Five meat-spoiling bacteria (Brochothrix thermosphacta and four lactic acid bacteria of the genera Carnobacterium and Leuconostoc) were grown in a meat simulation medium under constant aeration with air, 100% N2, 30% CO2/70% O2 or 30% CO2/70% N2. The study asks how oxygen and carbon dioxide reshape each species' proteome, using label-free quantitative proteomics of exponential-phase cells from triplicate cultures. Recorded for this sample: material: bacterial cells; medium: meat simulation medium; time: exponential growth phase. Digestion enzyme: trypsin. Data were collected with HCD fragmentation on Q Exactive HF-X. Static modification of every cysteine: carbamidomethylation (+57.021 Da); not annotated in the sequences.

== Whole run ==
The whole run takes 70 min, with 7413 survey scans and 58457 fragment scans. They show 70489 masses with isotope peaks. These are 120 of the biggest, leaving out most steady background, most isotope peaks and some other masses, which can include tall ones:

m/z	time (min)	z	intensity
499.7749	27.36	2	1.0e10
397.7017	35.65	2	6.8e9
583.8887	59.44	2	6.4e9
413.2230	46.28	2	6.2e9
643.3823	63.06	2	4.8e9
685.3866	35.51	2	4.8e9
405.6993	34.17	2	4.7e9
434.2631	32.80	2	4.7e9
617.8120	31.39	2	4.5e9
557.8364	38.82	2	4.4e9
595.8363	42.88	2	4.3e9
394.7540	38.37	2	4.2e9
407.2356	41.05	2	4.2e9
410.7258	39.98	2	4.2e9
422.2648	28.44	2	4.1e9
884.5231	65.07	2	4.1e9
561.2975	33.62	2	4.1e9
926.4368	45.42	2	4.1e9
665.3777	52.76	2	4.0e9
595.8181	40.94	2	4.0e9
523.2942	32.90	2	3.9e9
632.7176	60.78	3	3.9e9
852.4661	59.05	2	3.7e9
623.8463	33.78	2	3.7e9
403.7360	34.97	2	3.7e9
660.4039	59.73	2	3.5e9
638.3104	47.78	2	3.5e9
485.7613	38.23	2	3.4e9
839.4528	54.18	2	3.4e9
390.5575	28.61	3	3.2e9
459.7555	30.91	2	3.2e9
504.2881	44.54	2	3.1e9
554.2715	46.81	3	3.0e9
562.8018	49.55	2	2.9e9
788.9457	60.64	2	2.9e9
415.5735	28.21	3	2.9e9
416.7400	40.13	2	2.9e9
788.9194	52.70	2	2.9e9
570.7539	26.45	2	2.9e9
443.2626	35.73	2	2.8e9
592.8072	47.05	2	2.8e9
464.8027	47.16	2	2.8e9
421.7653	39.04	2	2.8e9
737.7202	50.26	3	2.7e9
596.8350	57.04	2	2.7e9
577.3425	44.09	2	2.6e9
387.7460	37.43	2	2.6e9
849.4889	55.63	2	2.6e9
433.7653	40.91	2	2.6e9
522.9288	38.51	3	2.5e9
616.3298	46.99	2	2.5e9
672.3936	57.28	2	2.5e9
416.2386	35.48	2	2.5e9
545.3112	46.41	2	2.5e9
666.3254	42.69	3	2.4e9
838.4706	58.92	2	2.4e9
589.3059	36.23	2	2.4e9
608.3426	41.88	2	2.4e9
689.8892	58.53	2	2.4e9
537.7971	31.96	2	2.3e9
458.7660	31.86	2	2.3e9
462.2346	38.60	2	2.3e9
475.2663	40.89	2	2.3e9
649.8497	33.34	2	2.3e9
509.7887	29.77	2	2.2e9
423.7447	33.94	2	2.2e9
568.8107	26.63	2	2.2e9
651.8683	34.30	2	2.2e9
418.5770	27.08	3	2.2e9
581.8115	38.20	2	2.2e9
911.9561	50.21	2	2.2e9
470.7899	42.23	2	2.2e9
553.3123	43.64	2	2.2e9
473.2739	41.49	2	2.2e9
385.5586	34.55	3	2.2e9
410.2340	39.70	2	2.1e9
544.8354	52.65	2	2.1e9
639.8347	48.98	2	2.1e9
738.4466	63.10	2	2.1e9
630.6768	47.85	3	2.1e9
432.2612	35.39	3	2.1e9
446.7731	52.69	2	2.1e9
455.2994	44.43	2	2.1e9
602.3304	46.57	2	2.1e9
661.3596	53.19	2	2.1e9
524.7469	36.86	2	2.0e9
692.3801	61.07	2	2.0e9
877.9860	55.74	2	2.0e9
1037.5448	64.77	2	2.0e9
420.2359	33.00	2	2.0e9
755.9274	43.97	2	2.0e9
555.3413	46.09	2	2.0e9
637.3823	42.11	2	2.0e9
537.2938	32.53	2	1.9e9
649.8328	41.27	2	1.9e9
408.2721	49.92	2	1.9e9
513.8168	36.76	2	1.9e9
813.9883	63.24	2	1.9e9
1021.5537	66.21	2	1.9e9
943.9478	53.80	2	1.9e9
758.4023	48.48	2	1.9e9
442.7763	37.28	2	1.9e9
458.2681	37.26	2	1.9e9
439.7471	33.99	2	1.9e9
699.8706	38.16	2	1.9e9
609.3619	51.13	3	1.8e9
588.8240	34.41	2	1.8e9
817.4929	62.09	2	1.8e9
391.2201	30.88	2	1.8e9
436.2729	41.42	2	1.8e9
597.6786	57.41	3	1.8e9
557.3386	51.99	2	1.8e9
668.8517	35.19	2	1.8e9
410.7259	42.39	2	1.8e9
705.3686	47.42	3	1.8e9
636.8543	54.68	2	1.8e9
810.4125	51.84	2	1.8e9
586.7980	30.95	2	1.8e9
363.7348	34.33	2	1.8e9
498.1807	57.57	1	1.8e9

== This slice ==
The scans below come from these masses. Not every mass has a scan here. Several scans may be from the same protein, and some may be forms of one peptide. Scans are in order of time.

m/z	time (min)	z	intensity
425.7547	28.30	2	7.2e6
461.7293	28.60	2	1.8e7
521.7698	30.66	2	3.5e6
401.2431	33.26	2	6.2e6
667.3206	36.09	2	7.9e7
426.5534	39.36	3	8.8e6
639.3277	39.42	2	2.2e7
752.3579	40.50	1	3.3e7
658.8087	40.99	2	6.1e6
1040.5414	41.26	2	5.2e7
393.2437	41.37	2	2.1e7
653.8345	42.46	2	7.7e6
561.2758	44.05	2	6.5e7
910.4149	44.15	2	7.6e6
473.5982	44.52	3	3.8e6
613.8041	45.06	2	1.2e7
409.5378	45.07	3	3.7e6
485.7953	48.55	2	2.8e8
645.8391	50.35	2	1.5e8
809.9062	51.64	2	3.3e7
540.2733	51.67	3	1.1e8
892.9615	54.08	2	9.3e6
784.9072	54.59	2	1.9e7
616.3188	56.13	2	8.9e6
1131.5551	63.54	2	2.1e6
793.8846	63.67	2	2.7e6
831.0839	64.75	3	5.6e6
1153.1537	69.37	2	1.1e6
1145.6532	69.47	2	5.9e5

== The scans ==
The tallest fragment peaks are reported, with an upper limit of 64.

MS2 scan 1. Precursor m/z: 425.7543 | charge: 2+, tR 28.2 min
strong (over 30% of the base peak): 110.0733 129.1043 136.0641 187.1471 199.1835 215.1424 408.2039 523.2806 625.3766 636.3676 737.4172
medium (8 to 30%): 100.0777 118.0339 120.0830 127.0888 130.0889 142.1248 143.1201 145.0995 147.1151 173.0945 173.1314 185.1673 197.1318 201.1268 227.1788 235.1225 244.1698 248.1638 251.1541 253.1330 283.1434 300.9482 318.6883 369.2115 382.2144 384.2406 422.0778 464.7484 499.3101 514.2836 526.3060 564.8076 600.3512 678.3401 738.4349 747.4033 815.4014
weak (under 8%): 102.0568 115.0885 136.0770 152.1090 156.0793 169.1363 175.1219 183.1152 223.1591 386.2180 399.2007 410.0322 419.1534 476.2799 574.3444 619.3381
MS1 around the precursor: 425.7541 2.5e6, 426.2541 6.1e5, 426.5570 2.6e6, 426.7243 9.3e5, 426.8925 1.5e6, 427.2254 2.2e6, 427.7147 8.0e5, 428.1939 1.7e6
First choice: ITINRPH 0.98
Source protein: 1,4-dihydroxy-2-naphthoyl-CoA synthase (menB, A0A1D2LP08)
Annotation: 156.0793 y1, 253.1330 y2, 523.2806 y4, 636.3676 y5, 318.6883 y5 2+, 737.4172 y6, 369.2115 y6 2+, 215.1424 b2, 235.1225 y2-H2O, 619.3381 y5-NH3, 197.1318 b2-H2O, 187.1471 a2, 384.2406 internal INR, 110.0733 H immonium

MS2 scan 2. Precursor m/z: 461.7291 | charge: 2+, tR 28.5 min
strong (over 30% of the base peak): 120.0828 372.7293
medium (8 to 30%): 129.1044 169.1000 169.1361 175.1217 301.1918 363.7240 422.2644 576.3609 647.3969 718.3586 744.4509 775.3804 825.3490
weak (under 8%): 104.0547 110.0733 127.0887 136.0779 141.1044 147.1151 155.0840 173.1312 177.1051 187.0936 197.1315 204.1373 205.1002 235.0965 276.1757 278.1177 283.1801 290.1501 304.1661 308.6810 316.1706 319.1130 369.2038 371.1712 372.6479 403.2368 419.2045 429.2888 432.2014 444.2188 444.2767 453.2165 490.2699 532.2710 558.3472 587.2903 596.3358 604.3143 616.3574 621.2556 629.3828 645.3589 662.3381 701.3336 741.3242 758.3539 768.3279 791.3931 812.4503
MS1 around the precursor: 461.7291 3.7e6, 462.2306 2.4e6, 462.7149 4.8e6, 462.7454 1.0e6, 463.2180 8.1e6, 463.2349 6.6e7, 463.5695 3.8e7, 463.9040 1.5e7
First choice: FGNNSIDR 0.99
Source protein: Ring-cleaving dioxygenase (CNY62_07685, A0A291BYJ5)
Annotation: 175.1217 y1, 290.1501 y2, 403.2368 y3, 490.2699 y4, 604.3143 y5, 718.3586 y6, 775.3804 y7, 205.1002 b2, 587.2903 y5-NH3, 701.3336 y6-NH3, 758.3539 y7-NH3, 177.1051 a2, 453.2165 p-NH3 2+, 120.0828 F immonium
Looks chimeric with: GGYLYHGR (2+, m/z 461.74): 278.1177 b3, 369.2038 y3, 532.2710 y4, 645.3589 y5

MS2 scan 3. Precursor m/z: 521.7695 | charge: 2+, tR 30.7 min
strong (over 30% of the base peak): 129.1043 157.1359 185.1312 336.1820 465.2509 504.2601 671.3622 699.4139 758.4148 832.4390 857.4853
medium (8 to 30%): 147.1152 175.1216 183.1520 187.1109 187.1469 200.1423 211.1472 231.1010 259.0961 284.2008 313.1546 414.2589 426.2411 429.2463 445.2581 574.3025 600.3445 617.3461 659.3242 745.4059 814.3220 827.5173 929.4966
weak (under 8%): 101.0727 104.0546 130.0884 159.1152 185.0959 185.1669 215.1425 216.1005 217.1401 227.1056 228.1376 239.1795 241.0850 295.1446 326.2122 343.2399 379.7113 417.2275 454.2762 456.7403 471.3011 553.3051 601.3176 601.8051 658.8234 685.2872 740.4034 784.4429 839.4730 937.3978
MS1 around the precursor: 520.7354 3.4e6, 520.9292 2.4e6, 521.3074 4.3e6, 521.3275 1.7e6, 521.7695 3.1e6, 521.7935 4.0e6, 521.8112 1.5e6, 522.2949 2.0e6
First choice: EELPEAAQR 0.85
Source protein: Adenylosuccinate synthetase (purA, A0A1D2LGJ9)
Annotation: 175.1216 y1, 445.2581 y4, 574.3025 y5, 671.3622 y6, 336.1820 y6 2+, 784.4429 y7, 259.0961 b2, 241.0850 b2-H2O, 231.1010 a2, 101.0727 Q immonium

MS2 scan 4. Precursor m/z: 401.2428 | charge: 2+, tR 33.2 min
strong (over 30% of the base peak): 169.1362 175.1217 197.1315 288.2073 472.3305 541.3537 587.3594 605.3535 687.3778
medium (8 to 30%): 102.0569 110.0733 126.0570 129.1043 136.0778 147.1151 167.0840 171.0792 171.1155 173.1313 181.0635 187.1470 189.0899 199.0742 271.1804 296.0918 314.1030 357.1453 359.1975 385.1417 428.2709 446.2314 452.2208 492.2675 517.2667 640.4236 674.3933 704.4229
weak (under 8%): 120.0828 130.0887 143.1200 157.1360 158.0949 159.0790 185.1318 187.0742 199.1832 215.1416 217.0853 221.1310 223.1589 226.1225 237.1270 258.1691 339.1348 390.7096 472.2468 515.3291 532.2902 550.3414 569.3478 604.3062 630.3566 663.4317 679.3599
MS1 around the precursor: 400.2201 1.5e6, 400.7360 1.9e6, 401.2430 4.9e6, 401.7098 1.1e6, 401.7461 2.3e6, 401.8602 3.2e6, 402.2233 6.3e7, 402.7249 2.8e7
First choice: PVIAM[Oxidation]VR 0.98
Source protein: 1,4-dihydroxy-2-naphthoyl-CoA synthase (menB, A0A1D2LP08)
Annotation: 175.1217 y1, 492.2675 y4, 605.3535 y5, 704.4229 y6, 197.1315 b2, 158.0949 y1-NH3, 428.2709 y4-CH4SO, 541.3537 y5-CH4SO, 640.4236 y6-CH4SO, 169.1362 a2

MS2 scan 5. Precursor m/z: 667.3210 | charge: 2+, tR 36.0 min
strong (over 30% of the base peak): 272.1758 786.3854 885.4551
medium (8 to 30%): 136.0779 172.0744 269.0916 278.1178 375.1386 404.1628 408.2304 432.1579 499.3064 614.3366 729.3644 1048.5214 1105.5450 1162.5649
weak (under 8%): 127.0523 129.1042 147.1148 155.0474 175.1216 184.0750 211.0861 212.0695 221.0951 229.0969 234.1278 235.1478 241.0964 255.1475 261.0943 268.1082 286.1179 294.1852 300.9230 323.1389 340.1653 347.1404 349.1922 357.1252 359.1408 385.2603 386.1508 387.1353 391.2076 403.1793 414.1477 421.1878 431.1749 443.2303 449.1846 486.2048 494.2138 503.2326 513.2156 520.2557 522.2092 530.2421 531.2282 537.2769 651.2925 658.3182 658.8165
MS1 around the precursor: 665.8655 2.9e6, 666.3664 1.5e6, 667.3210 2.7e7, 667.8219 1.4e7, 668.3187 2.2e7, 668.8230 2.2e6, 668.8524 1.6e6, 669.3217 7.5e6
First choice: GNGGYVGDDNIPR 0.98
Source protein: 1,4-dihydroxy-2-naphthoyl-CoA synthase (menB, A0A1D2LP08)
Annotation: 175.1216 y1, 272.1758 y2, 385.2603 y3, 499.3064 y4, 614.3366 y5, 729.3644 y6, 786.3854 y7, 885.4551 y8, 443.2303 y8 2+, 1048.5214 y9, 1105.5450 y10, 1162.5649 y11, 172.0744 b2, 229.0969 b3, 286.1179 b4, 449.1846 b5, 255.1475 y2-NH3, 155.0474 b2-NH3, 211.0861 b3-H2O, 212.0695 b3-NH3, 268.1082 b4-H2O, 269.0916 b4-NH3, 431.1749 b5-H2O, 432.1579 b5-NH3, 530.2421 b6-H2O, 531.2282 b6-NH3, 421.1878 a5, 658.3182 p-H2O 2+, 221.0951 internal GY, 278.1178 internal GGY, 136.0779 Y immonium, 658.8165 p-H2O 2+ 13C

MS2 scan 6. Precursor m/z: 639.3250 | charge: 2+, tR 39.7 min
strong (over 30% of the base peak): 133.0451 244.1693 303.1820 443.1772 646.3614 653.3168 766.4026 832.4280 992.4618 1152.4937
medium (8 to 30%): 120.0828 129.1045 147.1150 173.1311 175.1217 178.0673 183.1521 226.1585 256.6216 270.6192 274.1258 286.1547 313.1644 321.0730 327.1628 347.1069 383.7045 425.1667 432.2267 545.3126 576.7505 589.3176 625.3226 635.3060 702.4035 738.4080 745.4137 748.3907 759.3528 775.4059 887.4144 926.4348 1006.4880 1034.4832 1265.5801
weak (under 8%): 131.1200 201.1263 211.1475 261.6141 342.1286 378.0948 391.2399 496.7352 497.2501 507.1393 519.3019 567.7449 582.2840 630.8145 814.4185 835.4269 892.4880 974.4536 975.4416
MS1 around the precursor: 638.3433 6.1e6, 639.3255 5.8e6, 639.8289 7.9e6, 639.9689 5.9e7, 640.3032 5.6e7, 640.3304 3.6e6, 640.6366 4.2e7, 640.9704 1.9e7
First choice: REPNFDQFPK 0.99
Source protein: 1,4-dihydroxy-2-naphthoyl-CoA synthase (menB, A0A1D2LP08)
Annotation: 147.1150 y1, 244.1693 y2, 391.2399 y3, 519.3019 y4, 286.1547 b2, 497.2501 b4, 759.3528 b6, 887.4144 b7, 1034.4832 b8, 129.1045 y1-H2O, 226.1585 y2-H2O, 1006.4880 a8, 630.8145 p-NH3 2+, 120.0828 F immonium
Looks chimeric with: HGM[Oxidation]TPIICCGETLEQR (3+, m/z 639.97): 175.1217 y1, 303.1820 y2, 342.1286 b3, 432.2267 y3, 443.1772 b4, 545.3126 y4, 646.3614 y5, 653.3168 b6, 766.4026 b7, 775.4059 y6, 832.4280 y7, 926.4348 b8, 992.4618 y8, 1152.4937 y9, 1265.5801 y10

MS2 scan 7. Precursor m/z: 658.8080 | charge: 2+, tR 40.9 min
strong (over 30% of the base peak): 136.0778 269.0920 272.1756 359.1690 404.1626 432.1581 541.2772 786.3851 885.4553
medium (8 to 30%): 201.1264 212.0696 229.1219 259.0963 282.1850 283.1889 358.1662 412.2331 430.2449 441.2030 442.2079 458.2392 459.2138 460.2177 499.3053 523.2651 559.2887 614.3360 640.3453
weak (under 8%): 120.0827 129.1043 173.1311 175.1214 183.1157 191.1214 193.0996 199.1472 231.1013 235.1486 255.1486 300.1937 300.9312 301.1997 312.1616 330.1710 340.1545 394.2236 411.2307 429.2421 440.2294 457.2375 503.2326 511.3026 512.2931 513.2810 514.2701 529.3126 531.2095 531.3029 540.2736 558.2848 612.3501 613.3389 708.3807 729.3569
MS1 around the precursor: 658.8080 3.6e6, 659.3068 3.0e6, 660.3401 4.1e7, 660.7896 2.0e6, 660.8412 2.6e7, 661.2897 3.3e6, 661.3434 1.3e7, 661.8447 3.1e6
Relative to scan 5, this peptide measures about 17.03 Da lighter. The peaks in common include scan 5's y1, y2, y4, y5, y6, y7 and y8. Shifted by that mass: scan 5's b3 to 212.0696, b4 to 269.0920, b5 to 432.1581.
First choice: GN[Ammonia-loss]GGYVGDDNIPR 0.70
Source protein: 1,4-dihydroxy-2-naphthoyl-CoA synthase (menB, A0A1D2LP08), if the peptide is right
Annotation: 175.1214 y1, 272.1756 y2, 499.3053 y4, 614.3360 y5, 729.3569 y6, 786.3851 y7, 885.4553 y8, 212.0696 b3, 269.0920 b4, 432.1581 b5, 255.1486 y2-NH3, 404.1626 a5, 136.0778 Y immonium

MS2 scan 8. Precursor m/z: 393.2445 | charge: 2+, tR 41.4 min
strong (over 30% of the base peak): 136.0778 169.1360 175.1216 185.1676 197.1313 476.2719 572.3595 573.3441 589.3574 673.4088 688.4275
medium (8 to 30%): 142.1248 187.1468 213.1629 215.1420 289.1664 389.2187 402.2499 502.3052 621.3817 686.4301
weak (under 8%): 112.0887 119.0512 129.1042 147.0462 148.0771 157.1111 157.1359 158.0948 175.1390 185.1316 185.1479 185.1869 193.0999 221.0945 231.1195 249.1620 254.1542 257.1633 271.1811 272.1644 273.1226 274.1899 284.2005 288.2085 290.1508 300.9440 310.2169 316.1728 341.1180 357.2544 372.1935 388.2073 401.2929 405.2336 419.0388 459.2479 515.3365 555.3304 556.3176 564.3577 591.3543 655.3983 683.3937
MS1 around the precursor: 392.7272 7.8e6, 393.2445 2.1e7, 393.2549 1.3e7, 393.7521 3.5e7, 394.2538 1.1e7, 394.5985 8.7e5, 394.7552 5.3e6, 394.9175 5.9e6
Compared with scan 4, the neutral mass is about 16.00 Da lighter. Recurring here: scan 4's b2 and y1. Shifted by that mass: scan 4's y4 to 476.2719, y5 to 589.3574, y6 to 688.4275.
First choice: PVIAMVR 0.99
Source protein: 1,4-dihydroxy-2-naphthoyl-CoA synthase (menB, A0A1D2LP08)
Annotation: 175.1216 y1, 274.1899 y2, 405.2336 y3, 476.2719 y4, 589.3574 y5, 688.4275 y6, 197.1313 b2, 310.2169 b3, 157.1111 y1-H2O, 158.0948 y1-NH3, 257.1633 y2-NH3, 388.2073 y3-NH3, 459.2479 y4-NH3, 169.1360 a2, 157.1359 internal IA-CO, 185.1316 internal IA, 185.1676 internal VI-CO, 213.1629 internal VI, 231.1195 internal MV, 284.2005 internal VIA, 316.1728 internal IAM, 112.0887 R-NH3 immonium

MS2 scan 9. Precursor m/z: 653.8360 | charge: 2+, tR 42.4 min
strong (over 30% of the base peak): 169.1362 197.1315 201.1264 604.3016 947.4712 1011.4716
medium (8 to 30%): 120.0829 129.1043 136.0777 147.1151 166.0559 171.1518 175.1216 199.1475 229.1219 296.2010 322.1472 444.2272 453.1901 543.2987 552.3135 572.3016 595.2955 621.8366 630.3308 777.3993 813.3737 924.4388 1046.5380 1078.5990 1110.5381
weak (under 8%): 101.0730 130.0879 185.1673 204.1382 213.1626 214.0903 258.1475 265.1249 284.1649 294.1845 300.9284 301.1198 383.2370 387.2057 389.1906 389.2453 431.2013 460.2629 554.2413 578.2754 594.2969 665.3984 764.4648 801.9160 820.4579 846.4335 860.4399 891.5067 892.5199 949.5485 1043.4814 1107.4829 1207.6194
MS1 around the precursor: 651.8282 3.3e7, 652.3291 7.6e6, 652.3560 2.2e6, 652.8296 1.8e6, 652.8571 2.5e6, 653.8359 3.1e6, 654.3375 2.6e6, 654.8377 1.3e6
First choice: VPVSM[Oxidation]FSVGPDR 0.99
Source protein: Adenylosuccinate synthetase (purA, A0A1D2LGJ9)
Annotation: 175.1216 y1, 387.2057 y3, 444.2272 y4, 543.2987 y5, 630.3308 y6, 777.3993 y7, 924.4388 y8, 1011.4716 y9, 1110.5381 y10, 604.3016 y11 2+, 197.1315 b2, 296.2010 b3, 383.2370 b4, 860.4399 y8-CH4SO, 947.4712 y9-CH4SO, 1046.5380 y10-CH4SO, 572.3016 y11-CH4SO 2+, 595.2955 y11-H2O 2+, 169.1362 a2, 621.8366 p-CH4SO 2+, 284.1649 internal PVS, 431.2013 internal PVSM[Oxidation], 578.2754 internal PVSM[Oxidation]F, 120.0829 F immonium
Looks chimeric with: VEEGQVIYIEK (2+, m/z 653.86): 147.1151 y1, 229.1219 b2, 389.2453 y3, 552.3135 y4, 665.3984 y5, 764.4648 y6, 949.5485 y8, 1078.5990 y9

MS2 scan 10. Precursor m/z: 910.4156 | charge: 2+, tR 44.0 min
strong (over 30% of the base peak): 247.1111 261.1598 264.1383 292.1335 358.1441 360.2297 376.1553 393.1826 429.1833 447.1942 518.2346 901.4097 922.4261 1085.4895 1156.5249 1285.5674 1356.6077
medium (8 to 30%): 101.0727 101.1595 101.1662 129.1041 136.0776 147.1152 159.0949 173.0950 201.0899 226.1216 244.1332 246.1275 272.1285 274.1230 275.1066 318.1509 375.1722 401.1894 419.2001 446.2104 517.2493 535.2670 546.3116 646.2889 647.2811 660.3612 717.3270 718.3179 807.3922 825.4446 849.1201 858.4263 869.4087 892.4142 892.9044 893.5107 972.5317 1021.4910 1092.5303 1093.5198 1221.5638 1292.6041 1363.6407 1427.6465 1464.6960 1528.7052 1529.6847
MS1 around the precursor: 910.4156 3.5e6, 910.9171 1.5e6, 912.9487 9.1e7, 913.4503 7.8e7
First choice: QYTAAEAYDM[Oxidation]NWVNK 0.99
Source protein: 1,4-dihydroxy-2-naphthoyl-CoA synthase (menB, A0A1D2LP08)
Annotation: 147.1152 y1, 261.1598 y2, 360.2297 y3, 546.3116 y4, 660.3612 y5, 807.3922 y6, 922.4261 y7, 1085.4895 y8, 1156.5249 y9, 1285.5674 y10, 1356.6077 y11, 1427.6465 y12, 1528.7052 y13, 292.1335 b2, 393.1826 b3, 129.1041 y1-H2O, 244.1332 y2-NH3, 858.4263 y7-CH4SO, 1021.4910 y8-CH4SO, 1092.5303 y9-CH4SO, 1221.5638 y10-CH4SO, 1292.6041 y11-CH4SO, 1363.6407 y12-CH4SO, 1464.6960 y13-CH4SO, 274.1230 b2-H2O, 275.1066 b2-NH3, 375.1722 b3-H2O, 376.1553 b3-NH3, 446.2104 b4-H2O, 447.1942 b4-NH3, 517.2493 b5-H2O, 518.2346 b5-NH3, 646.2889 b6-H2O, 647.2811 b6-NH3, 717.3270 b7-H2O, 718.3179 b7-NH3, 101.0727 a1, 264.1383 a2, 901.4097 p-H2O 2+, 173.0950 internal TA, 201.0899 internal AE, 272.1285 internal AAE, 136.0776 Y immonium, 159.0949 W immonium

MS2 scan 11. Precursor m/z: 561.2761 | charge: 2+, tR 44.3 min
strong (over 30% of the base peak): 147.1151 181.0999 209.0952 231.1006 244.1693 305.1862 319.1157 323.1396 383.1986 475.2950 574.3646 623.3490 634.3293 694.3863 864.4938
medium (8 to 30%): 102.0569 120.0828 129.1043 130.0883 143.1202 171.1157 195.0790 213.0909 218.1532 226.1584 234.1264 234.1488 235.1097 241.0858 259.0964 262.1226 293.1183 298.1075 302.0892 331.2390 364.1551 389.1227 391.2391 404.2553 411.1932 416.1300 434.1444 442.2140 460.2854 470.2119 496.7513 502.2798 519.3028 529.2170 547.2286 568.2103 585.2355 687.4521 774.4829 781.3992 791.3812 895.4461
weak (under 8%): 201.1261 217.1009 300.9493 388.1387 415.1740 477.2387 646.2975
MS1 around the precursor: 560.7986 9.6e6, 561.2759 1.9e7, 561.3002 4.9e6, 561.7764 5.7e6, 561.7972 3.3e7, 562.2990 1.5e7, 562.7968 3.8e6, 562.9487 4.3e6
Relative to scan 6, this peptide measures about 156.10 Da lighter. Shared peaks include that scan's y1, y2, y3 and y4.
First choice: EPNFDQFPK 0.99
Source protein: 1,4-dihydroxy-2-naphthoyl-CoA synthase (menB, A0A1D2LP08)
Annotation: 147.1151 y1, 244.1693 y2, 391.2391 y3, 519.3028 y4, 634.3293 y5, 781.3992 y6, 895.4461 y7, 496.7513 y8 2+, 129.1043 y1-H2O, 130.0883 y1-NH3, 226.1584 y2-H2O, 209.0952 b2-H2O, 323.1396 b3-H2O, 470.2119 b4-H2O, 585.2355 b5-H2O, 102.0569 a1, 120.0828 F immonium
Looks chimeric with: EEGLAYELAK (2+, m/z 561.80): 218.1532 y2, 259.0964 b2, 331.2390 y3, 460.2854 y4, 623.3490 y5, 694.3863 y6, 864.4938 y8

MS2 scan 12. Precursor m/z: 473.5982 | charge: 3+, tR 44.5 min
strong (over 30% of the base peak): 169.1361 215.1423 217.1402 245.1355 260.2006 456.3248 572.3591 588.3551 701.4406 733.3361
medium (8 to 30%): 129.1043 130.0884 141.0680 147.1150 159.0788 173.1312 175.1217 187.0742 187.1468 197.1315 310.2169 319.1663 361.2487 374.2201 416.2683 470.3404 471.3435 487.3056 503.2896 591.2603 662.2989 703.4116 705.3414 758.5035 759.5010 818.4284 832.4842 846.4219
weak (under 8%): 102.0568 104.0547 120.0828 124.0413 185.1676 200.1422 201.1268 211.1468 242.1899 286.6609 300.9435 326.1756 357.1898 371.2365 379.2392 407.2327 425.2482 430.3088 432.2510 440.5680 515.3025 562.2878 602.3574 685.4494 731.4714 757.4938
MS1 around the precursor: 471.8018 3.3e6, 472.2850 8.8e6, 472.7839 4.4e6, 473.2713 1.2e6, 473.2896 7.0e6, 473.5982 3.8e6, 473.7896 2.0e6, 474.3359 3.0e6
First choice: RFGDDAAIVGGIAR as its M+1 isotope 0.85
Annotation: 175.1217 y1, 416.2683 y4, 572.3591 y6, 685.4494 y7, 591.2603 b5, 662.2989 b6, 733.3361 b7, 846.4219 b8, 705.3414 a7, 818.4284 a8, 120.0828 F immonium

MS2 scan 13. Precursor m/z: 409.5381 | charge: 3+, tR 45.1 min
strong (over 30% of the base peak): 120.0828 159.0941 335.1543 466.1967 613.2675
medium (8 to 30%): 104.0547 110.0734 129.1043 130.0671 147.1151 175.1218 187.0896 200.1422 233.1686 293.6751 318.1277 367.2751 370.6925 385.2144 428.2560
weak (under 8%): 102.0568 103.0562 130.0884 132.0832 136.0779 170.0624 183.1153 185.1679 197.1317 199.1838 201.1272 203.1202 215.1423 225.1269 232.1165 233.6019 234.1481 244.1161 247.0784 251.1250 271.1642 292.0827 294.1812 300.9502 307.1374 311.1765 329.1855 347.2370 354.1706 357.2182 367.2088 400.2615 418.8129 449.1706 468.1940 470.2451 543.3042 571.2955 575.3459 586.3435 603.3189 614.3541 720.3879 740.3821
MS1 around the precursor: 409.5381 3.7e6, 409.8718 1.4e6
First choice: AKEVWFMCR 0.99
Source protein: 1,4-dihydroxy-2-naphthoyl-CoA synthase (menB, A0A1D2LP08)
Annotation: 175.1218 y1, 335.1543 y2, 466.1967 y3, 233.6019 y3 2+, 613.2675 y4, 307.1374 y4 2+, 200.1422 b2, 329.1855 b3, 428.2560 b4, 318.1277 y2-NH3, 449.1706 y3-NH3, 183.1153 b2-NH3, 311.1765 b3-H2O, 400.2615 a4, 292.0827 internal MC, 357.2182 internal KEV, 543.3042 internal KEVW, 102.0568 E immonium, 104.0547 M immonium, 120.0828 F immonium, 159.0941 W immonium

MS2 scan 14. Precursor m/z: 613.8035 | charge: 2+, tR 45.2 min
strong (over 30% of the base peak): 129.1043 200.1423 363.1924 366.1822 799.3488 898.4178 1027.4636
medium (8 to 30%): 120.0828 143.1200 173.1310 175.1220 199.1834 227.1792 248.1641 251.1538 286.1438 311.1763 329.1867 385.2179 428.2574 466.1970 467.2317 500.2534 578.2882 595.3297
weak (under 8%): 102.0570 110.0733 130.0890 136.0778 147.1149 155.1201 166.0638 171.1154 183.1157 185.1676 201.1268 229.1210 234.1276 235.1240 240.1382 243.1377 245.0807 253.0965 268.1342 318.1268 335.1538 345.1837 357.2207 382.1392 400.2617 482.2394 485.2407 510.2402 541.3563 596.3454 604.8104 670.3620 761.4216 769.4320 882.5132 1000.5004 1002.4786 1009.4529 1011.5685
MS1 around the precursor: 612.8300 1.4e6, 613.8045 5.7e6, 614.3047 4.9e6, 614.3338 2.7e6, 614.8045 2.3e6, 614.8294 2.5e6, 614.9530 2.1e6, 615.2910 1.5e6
The same neutral mass as scan 13, in a different charge state and at about the same time. Recurring here: scan 13's b2, b3, b4, y1, y2 and y3.
First choice: AKEVWFMCR 0.99
Source protein: 1,4-dihydroxy-2-naphthoyl-CoA synthase (menB, A0A1D2LP08)
Annotation: 175.1220 y1, 335.1538 y2, 466.1970 y3, 799.3488 y5, 898.4178 y6, 1027.4636 y7, 578.2882 y8 2+, 200.1423 b2, 329.1867 b3, 428.2574 b4, 318.1268 y2-NH3, 1009.4529 y7-H2O, 183.1157 b2-NH3, 311.1763 b3-H2O, 400.2617 a4, 357.2207 internal KEV, 102.0570 E immonium, 120.0828 F immonium

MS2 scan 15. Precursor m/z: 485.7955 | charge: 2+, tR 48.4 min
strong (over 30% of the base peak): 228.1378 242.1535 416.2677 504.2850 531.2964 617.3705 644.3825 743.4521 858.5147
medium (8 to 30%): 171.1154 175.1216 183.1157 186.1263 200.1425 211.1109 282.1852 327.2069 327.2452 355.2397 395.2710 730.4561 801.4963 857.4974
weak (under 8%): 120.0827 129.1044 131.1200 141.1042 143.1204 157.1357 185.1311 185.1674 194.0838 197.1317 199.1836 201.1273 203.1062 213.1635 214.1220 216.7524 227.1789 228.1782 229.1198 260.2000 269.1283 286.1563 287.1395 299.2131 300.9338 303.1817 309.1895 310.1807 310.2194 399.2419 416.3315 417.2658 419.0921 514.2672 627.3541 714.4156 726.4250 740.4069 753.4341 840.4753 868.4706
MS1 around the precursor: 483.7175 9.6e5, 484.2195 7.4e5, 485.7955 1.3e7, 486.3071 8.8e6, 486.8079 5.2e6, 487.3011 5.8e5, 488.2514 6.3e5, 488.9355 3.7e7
First choice: LNVLDLQR 0.99
Source protein: 1,4-dihydroxy-2-naphthoyl-CoA synthase (menB, A0A1D2LP08)
Annotation: 175.1216 y1, 303.1817 y2, 416.2677 y3, 531.2964 y4, 644.3825 y5, 743.4521 y6, 857.4974 y7, 228.1378 b2, 327.2069 b3, 286.1563 y2-NH3, 399.2419 y3-NH3, 514.2672 y4-NH3, 627.3541 y5-NH3, 726.4250 y6-NH3, 840.4753 y7-NH3, 211.1109 b2-NH3, 310.1807 b3-NH3, 200.1425 a2, 299.2131 a3, 185.1674 internal VL-CO, 186.1263 internal NV-CO, 201.1273 internal LD-CO, 213.1635 internal VL, 214.1220 internal NV, 229.1198 internal LD
Looks chimeric with: IGALISIER (2+, m/z 486.31): 171.1154 b2, 242.1535 b3, 355.2397 b4, 504.2850 y4, 617.3705 y5, 730.4561 y6, 801.4963 y7, 858.5147 y8

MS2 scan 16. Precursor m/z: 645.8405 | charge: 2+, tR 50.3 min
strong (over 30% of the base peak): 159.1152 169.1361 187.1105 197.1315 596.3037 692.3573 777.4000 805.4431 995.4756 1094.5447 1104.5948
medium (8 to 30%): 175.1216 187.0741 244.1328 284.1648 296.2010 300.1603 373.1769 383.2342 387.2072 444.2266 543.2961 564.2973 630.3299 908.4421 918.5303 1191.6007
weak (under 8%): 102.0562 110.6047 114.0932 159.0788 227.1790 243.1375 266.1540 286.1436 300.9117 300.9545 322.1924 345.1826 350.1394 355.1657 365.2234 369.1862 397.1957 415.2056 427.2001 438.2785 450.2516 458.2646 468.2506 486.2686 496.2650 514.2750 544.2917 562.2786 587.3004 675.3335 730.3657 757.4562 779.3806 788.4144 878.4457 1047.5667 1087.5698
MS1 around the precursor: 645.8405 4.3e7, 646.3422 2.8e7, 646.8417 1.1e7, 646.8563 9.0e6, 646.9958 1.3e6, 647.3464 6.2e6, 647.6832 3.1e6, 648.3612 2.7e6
Compared with scan 9, this peptide measures about 15.99 Da lighter. Recurring here: that scan's b3, b4, y1, y3, y4, y5, y6 and y7. Shifted by that mass, divided by the ion's charge: scan 9's y8 to 908.4421, y9 to 995.4756, y10 to 1094.5447, y11 2+ to 596.3037.
First choice: VPVSMFSVGPDR 0.99
Source protein: Adenylosuccinate synthetase (purA, A0A1D2LGJ9)
Annotation: 175.1216 y1, 387.2072 y3, 444.2266 y4, 543.2961 y5, 630.3299 y6, 777.4000 y7, 908.4421 y8, 995.4756 y9, 1094.5447 y10, 1191.6007 y11, 596.3037 y11 2+, 197.1315 b2, 296.2010 b3, 383.2342 b4, 514.2750 b5, 427.2001 y4-NH3, 587.3004 y11-H2O 2+, 365.2234 b4-H2O, 496.2650 b5-H2O, 730.3657 b7-H2O, 169.1361 a2, 159.1152 internal VS-CO, 187.1105 internal VS, 244.1328 internal SVG, 266.1540 internal PVS-H2O, 284.1648 internal PVS, 415.2056 internal PVSM, 562.2786 internal PVSMF

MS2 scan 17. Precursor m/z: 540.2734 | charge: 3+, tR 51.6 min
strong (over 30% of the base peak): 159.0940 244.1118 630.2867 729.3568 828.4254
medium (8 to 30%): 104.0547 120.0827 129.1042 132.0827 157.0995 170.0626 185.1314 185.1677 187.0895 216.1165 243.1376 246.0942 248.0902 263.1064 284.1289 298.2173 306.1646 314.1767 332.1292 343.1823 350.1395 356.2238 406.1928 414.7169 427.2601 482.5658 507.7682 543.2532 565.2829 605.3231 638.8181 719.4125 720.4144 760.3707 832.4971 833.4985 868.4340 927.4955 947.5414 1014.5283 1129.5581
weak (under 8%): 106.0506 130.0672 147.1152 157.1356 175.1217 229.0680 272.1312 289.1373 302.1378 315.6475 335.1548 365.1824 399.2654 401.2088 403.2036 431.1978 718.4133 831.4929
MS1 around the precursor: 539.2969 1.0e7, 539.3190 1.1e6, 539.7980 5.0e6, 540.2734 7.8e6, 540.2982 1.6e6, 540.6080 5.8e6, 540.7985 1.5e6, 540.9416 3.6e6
First choice: VGWFDSVVVSHACR 0.99
Source protein: Adenylosuccinate synthetase (purA, A0A1D2LGJ9)
Annotation: 175.1217 y1, 335.1548 y2, 406.1928 y3, 543.2532 y4, 272.1312 y4 2+, 630.2867 y5, 315.6475 y5 2+, 729.3568 y6, 365.1824 y6 2+, 828.4254 y7, 414.7169 y7 2+, 927.4955 y8, 1014.5283 y9, 507.7682 y9 2+, 1129.5581 y10, 565.2829 y10 2+, 638.8181 y11 2+, 760.3707 y13 2+, 157.0995 b2, 343.1823 b3, 129.1042 a2, 216.1165 internal GW-CO, 244.1118 internal GW, 263.1064 internal FD, 284.1289 internal DSV-H2O, 298.2173 internal VVV, 302.1378 internal DSV, 332.1292 internal FDS-H2O, 350.1395 internal FDS, 401.2088 internal DSVV, 120.0827 F immonium, 159.0940 W immonium

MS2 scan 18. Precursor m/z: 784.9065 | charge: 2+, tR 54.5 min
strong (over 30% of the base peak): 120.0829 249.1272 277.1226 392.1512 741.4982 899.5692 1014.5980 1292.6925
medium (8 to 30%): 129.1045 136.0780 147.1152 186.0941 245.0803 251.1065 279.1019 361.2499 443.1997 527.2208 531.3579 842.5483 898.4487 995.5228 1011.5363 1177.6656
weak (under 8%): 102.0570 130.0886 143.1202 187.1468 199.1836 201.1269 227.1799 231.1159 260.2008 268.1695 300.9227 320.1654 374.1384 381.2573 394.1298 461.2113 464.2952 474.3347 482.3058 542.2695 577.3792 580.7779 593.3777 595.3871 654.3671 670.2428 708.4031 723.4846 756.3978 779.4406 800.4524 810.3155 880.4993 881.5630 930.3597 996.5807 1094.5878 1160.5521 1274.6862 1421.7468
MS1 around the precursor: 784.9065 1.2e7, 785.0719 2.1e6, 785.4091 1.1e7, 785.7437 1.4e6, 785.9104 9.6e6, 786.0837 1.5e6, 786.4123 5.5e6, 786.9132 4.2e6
First choice: FEDYDGTPLGLTIK 0.99
Source protein: Ring-cleaving dioxygenase (CNY62_07685, A0A291BYJ5)
Annotation: 147.1152 y1, 260.2008 y2, 361.2499 y3, 474.3347 y4, 531.3579 y5, 741.4982 y7, 842.5483 y8, 899.5692 y9, 1014.5980 y10, 1177.6656 y11, 1292.6925 y12, 1421.7468 y13, 277.1226 b2, 392.1512 b3, 670.2428 b5, 129.1045 y1-H2O, 130.0886 y1-NH3, 723.4846 y7-H2O, 881.5630 y9-H2O, 996.5807 y10-H2O, 1274.6862 y12-H2O, 374.1384 b3-H2O, 249.1272 a2, 245.0803 internal ED, 251.1065 internal DY-CO, 268.1695 internal PLG, 279.1019 internal DY, 381.2573 internal PLGL, 394.1298 internal DYD, 482.3058 internal PLGLT, 595.3871 internal PLGLTI, 102.0570 E immonium, 120.0829 F immonium, 136.0780 Y immonium

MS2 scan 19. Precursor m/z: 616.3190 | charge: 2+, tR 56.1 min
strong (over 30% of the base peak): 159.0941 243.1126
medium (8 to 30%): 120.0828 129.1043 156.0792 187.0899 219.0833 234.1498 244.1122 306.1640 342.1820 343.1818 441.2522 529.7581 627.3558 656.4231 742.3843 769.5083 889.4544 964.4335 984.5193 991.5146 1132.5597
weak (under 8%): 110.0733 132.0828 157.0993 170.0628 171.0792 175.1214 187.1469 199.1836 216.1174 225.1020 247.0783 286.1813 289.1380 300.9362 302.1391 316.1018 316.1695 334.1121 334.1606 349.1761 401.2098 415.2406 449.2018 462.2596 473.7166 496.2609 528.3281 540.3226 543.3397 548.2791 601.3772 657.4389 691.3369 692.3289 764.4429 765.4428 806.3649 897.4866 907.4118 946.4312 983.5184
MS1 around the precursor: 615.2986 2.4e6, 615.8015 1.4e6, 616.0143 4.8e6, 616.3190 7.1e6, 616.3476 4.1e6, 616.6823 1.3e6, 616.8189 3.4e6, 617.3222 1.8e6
Relative to scan 17, this peptide measures about 387.17 Da lighter. The peaks in common include scan 17's b2 and b3. Shifted by that mass: that scan's y4 to 156.0792 (y1 here), y5 to 243.1126 (y2 here), y6 to 342.1820 (y3 here), y7 to 441.2522 (y4 here), y8 to 540.3226 (y5 here).
First choice: VGWFDSVVVSH 0.99
Source protein: Adenylosuccinate synthetase (purA, A0A1D2LGJ9)
Annotation: 156.0792 y1, 243.1126 y2, 342.1820 y3, 441.2522 y4, 540.3226 y5, 627.3558 y6, 742.3843 y7, 889.4544 y8, 1132.5597 y10, 157.0993 b2, 343.1818 b3, 225.1020 y2-H2O, 129.1043 a2, 216.1174 internal GW-CO, 244.1122 internal GW, 286.1813 internal SVV, 302.1391 internal DSV, 306.1640 internal WF-CO, 334.1606 internal WF, 401.2098 internal DSVV, 110.0733 H immonium, 120.0828 F immonium, 159.0941 W immonium

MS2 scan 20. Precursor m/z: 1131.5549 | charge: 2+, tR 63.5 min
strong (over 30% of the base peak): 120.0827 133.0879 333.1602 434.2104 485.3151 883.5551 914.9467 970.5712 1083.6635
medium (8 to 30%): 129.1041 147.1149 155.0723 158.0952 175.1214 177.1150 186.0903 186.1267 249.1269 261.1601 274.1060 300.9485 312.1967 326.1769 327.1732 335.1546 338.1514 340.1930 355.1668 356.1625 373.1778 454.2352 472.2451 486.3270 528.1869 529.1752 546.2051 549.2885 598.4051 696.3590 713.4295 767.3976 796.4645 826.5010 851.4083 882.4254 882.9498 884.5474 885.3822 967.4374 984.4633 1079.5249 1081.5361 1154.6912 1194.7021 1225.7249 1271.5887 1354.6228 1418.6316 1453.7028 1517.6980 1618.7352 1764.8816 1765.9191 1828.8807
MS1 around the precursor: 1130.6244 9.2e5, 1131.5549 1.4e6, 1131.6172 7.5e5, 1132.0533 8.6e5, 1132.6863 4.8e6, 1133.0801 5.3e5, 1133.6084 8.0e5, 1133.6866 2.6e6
First choice: NAFTPLTVM[Oxidation]EM[Oxidation]IDAFTICR 0.99
Source protein: 1,4-dihydroxy-2-naphthoyl-CoA synthase (menB, A0A1D2LP08)
Annotation: 175.1214 y1, 335.1546 y2, 549.2885 y4, 696.3590 y5, 767.3976 y6, 882.4254 y7, 1271.5887 y10, 1418.6316 y11, 1517.6980 y12, 1618.7352 y13, 1828.8807 y15, 914.9467 y15 2+, 186.0903 b2, 333.1602 b3, 434.2104 b4, 1354.6228 y11-CH4SO, 1453.7028 y12-CH4SO, 1764.8816 y15-CH4SO, 882.9498 y15-CH4SO 2+, 158.0952 a2, 312.1967 internal TPL, 120.0827 F immonium

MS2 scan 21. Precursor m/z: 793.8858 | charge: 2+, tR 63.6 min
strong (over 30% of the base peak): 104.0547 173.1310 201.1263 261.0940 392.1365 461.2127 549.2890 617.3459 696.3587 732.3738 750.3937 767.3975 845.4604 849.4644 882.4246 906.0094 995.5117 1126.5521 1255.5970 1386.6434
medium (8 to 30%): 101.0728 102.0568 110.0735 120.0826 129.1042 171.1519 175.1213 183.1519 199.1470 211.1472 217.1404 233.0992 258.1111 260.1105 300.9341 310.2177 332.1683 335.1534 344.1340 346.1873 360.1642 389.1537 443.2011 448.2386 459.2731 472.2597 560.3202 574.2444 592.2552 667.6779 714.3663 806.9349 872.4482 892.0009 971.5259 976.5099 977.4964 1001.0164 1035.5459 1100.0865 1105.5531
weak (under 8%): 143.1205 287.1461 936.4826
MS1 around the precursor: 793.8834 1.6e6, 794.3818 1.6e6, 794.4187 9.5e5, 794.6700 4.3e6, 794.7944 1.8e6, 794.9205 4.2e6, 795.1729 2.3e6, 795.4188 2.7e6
Relative to scan 20, this peptide measures about 675.34 Da lighter. The peaks in common include scan 20's y1, y2, y4, y5, y6 and y7.
First choice: TVMEMIDAFTICR 0.99
Source protein: 1,4-dihydroxy-2-naphthoyl-CoA synthase (menB, A0A1D2LP08)
Annotation: 175.1213 y1, 335.1534 y2, 448.2386 y3, 549.2890 y4, 696.3587 y5, 767.3975 y6, 882.4246 y7, 995.5117 y8, 1126.5521 y9, 1255.5970 y10, 1386.6434 y11, 201.1263 b2, 332.1683 b3, 461.2127 b4, 592.2552 b5, 977.4964 y8-H2O, 443.2011 b4-H2O, 574.2444 b5-H2O, 173.1310 a2, 233.0992 internal ME-CO, 261.0940 internal ME, 360.1642 internal VME, 392.1365 internal MEM, 102.0568 E immonium, 104.0547 M immonium, 120.0826 F immonium

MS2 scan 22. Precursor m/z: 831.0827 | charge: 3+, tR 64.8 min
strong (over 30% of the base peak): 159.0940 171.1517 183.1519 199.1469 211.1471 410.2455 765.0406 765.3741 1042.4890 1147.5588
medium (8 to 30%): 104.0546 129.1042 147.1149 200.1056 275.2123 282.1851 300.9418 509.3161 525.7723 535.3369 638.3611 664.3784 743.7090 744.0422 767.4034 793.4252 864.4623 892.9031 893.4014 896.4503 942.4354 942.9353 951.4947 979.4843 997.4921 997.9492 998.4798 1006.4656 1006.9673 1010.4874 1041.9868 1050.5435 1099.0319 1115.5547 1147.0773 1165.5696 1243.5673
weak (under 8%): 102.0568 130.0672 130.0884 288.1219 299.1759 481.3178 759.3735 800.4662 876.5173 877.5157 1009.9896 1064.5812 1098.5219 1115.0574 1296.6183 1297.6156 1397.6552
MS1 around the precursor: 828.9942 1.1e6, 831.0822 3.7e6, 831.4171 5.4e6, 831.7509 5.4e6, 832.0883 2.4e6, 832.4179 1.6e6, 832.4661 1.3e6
First choice: VVPLAQVEEETMDWAEEM[Oxidation]LKK 0.90
Source protein: 1,4-dihydroxy-2-naphthoyl-CoA synthase (menB, A0A1D2LP08)
Annotation: 147.1149 y1, 275.2123 y2, 535.3369 y4, 664.3784 y5, 793.4252 y6, 864.4623 y7, 1050.5435 y8, 525.7723 y8 2+, 1165.5696 y9, 1296.6183 y10, 1397.6552 y11, 892.9031 y14 2+, 942.4354 y15 2+, 1006.4656 y16 2+, 1041.9868 y17 2+, 1098.5219 y18 2+, 765.0406 y19 3+, 199.1469 b2, 129.1042 y1-H2O, 130.0884 y1-NH3, 800.4662 y7-CH4SO, 1147.5588 y9-H2O, 997.9492 y16-NH3 2+, 1009.9896 y17-CH4SO 2+, 171.1517 a2, 282.1851 internal PLA, 299.1759 internal AQV, 410.2455 internal PLAQ, 509.3161 internal PLAQV, 638.3611 internal PLAQVE, 102.0568 E immonium, 104.0546 M immonium, 159.0940 W immonium, 765.3741 y19 3+ 13C, 893.4014 y14 2+ 13C, 942.9353 y15 2+ 13C, 1006.9673 y16 2+ 13C, 1010.4874 y17-CH4SO 2+ 13C, 1042.4890 y17 2+ 13C, 1099.0319 y18 2+ 13C, 1297.6156 y10 13C

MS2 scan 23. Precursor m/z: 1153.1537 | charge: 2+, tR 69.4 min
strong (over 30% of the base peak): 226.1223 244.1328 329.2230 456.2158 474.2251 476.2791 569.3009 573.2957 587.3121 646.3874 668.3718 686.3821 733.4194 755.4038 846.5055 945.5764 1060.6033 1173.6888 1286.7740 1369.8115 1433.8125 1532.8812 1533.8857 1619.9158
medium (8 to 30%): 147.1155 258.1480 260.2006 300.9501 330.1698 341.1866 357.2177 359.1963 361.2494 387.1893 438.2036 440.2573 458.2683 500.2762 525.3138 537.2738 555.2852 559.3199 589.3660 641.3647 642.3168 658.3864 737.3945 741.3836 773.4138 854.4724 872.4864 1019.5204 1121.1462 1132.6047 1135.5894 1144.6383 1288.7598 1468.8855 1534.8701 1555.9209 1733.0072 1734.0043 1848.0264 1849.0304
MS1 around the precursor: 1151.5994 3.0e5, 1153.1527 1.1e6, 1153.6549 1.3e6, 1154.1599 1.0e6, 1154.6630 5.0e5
First choice: VSGLTDLSVM[Oxidation]LLDVLSGLDTLK 0.99
Source protein: Adenylosuccinate synthetase (purA, A0A1D2LGJ9)
Annotation: 147.1155 y1, 260.2006 y2, 361.2494 y3, 476.2791 y4, 589.3660 y5, 646.3874 y6, 733.4194 y7, 846.5055 y8, 945.5764 y9, 1060.6033 y10, 1173.6888 y11, 1286.7740 y12, 1433.8125 y13, 1532.8812 y14, 1619.9158 y15, 1733.0072 y16, 1848.0264 y17, 244.1328 b3, 357.2177 b4, 458.2683 b5, 573.2957 b6, 686.3821 b7, 773.4138 b8, 872.4864 b9, 1019.5204 b10, 1132.6047 b11, 1369.8115 y13-CH4SO, 1468.8855 y14-CH4SO, 1555.9209 y15-CH4SO, 226.1223 b3-H2O, 440.2573 b5-H2O, 555.2852 b6-H2O, 668.3718 b7-H2O, 755.4038 b8-H2O, 854.4724 b9-H2O, 329.2230 a4, 658.3864 a7, 1121.1462 p-CH4SO 2+, 1144.6383 p-NH3 2+, 258.1480 internal SGL, 330.1698 internal LTD, 359.1963 internal SGLT, 1533.8857 y14 13C, 1734.0043 y16 13C, 1849.0304 y17 13C

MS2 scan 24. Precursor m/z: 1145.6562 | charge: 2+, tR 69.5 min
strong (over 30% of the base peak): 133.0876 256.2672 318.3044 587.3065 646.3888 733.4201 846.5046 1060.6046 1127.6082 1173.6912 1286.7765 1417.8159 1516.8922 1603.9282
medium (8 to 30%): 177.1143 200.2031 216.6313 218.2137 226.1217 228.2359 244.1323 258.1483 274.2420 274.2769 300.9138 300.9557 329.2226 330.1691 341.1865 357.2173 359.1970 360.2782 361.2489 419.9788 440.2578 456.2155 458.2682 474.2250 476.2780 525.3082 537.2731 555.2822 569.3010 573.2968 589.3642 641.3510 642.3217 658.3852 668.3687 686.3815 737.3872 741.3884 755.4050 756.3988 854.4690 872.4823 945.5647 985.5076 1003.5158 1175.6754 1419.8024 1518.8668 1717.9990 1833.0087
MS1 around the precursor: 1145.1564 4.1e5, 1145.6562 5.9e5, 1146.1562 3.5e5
First choice: VSGLTDLSVMLLDVLSGLDTLK as its M+1 isotope 0.99
Source protein: Adenylosuccinate synthetase (purA, A0A1D2LGJ9)
Annotation: 361.2489 y3, 476.2780 y4, 589.3642 y5, 646.3888 y6, 733.4201 y7, 846.5046 y8, 945.5647 y9, 1060.6046 y10, 1173.6912 y11, 1286.7765 y12, 1417.8159 y13, 1516.8922 y14, 1603.9282 y15, 244.1323 b3, 357.2173 b4, 458.2682 b5, 573.2968 b6, 686.3815 b7, 872.4823 b9, 226.1217 b3-H2O, 440.2578 b5-H2O, 555.2822 b6-H2O, 668.3687 b7-H2O, 755.4050 b8-H2O, 854.4690 b9-H2O, 985.5076 b10-H2O, 329.2226 a4, 658.3852 a7, 258.1483 internal SGL, 330.1691 internal LTD, 359.1970 internal SGLT

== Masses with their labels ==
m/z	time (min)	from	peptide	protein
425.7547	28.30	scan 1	ITINRPH	menB
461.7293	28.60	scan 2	FGNNSIDR	Ring-cleaving dioxygenase (A0A291BYJ5)
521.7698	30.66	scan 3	EELPEAAQR	purA
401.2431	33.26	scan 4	PVIAM[Oxidation]VR	menB
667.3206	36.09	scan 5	GNGGYVGDDNIPR	menB
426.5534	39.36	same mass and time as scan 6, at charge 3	REPNFDQFPK	menB
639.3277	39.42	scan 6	REPNFDQFPK	menB
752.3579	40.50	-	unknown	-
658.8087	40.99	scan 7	GN[Ammonia-loss]GGYVGDDNIPR (uncertain)	menB, if the peptide is right
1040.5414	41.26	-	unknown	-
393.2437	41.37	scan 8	PVIAMVR	menB
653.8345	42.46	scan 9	VPVSM[Oxidation]FSVGPDR	purA
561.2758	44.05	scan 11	EPNFDQFPK	menB
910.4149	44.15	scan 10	QYTAAEAYDM[Oxidation]NWVNK	menB
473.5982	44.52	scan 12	RFGDDAAIVGGIAR as its M+1 isotope	-
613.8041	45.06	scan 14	AKEVWFMCR	menB
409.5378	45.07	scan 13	AKEVWFMCR	menB
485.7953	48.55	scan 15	LNVLDLQR	menB
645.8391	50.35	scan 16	VPVSMFSVGPDR	purA
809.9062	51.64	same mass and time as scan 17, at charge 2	VGWFDSVVVSHACR	purA
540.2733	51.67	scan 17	VGWFDSVVVSHACR	purA
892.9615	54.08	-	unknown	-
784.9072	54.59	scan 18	FEDYDGTPLGLTIK	Ring-cleaving dioxygenase (A0A291BYJ5)
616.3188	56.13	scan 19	VGWFDSVVVSH	purA
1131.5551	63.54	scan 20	NAFTPLTVM[Oxidation]EM[Oxidation]IDAFTICR	menB
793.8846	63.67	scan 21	TVMEMIDAFTICR	menB
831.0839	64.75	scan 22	VVPLAQVEEETMDWAEEM[Oxidation]LKK	menB
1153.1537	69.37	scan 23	VSGLTDLSVM[Oxidation]LLDVLSGLDTLK	purA
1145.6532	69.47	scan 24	VSGLTDLSVMLLDVLSGLDTLK as its M+1 isotope	purA

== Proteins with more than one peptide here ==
- Scans 1, 4, 5, 6, 8, 10, 11, 13, 14, 15, 20, 21 and 22: 11 peptides of 1,4-dihydroxy-2-naphthoyl-CoA synthase (menB, A0A1D2LP08). These scans cover residues 26-32, 35-53, 81-101, 109-115, 168-212 and 262-271 of its 273 residues. Scan 7 may belong here too.
- Scans 2 and 18: 2 peptides of Ring-cleaving dioxygenase (CNY62_07685, A0A291BYJ5). These scans cover residues 74-81 and 120-133 of its 319 residues.
- Scans 3, 9, 16, 17, 19, 23 and 24: 5 peptides of Adenylosuccinate synthetase (purA, A0A1D2LGJ9). These scans cover residues 306-341, 387-395 and 406-417 of its 429 residues.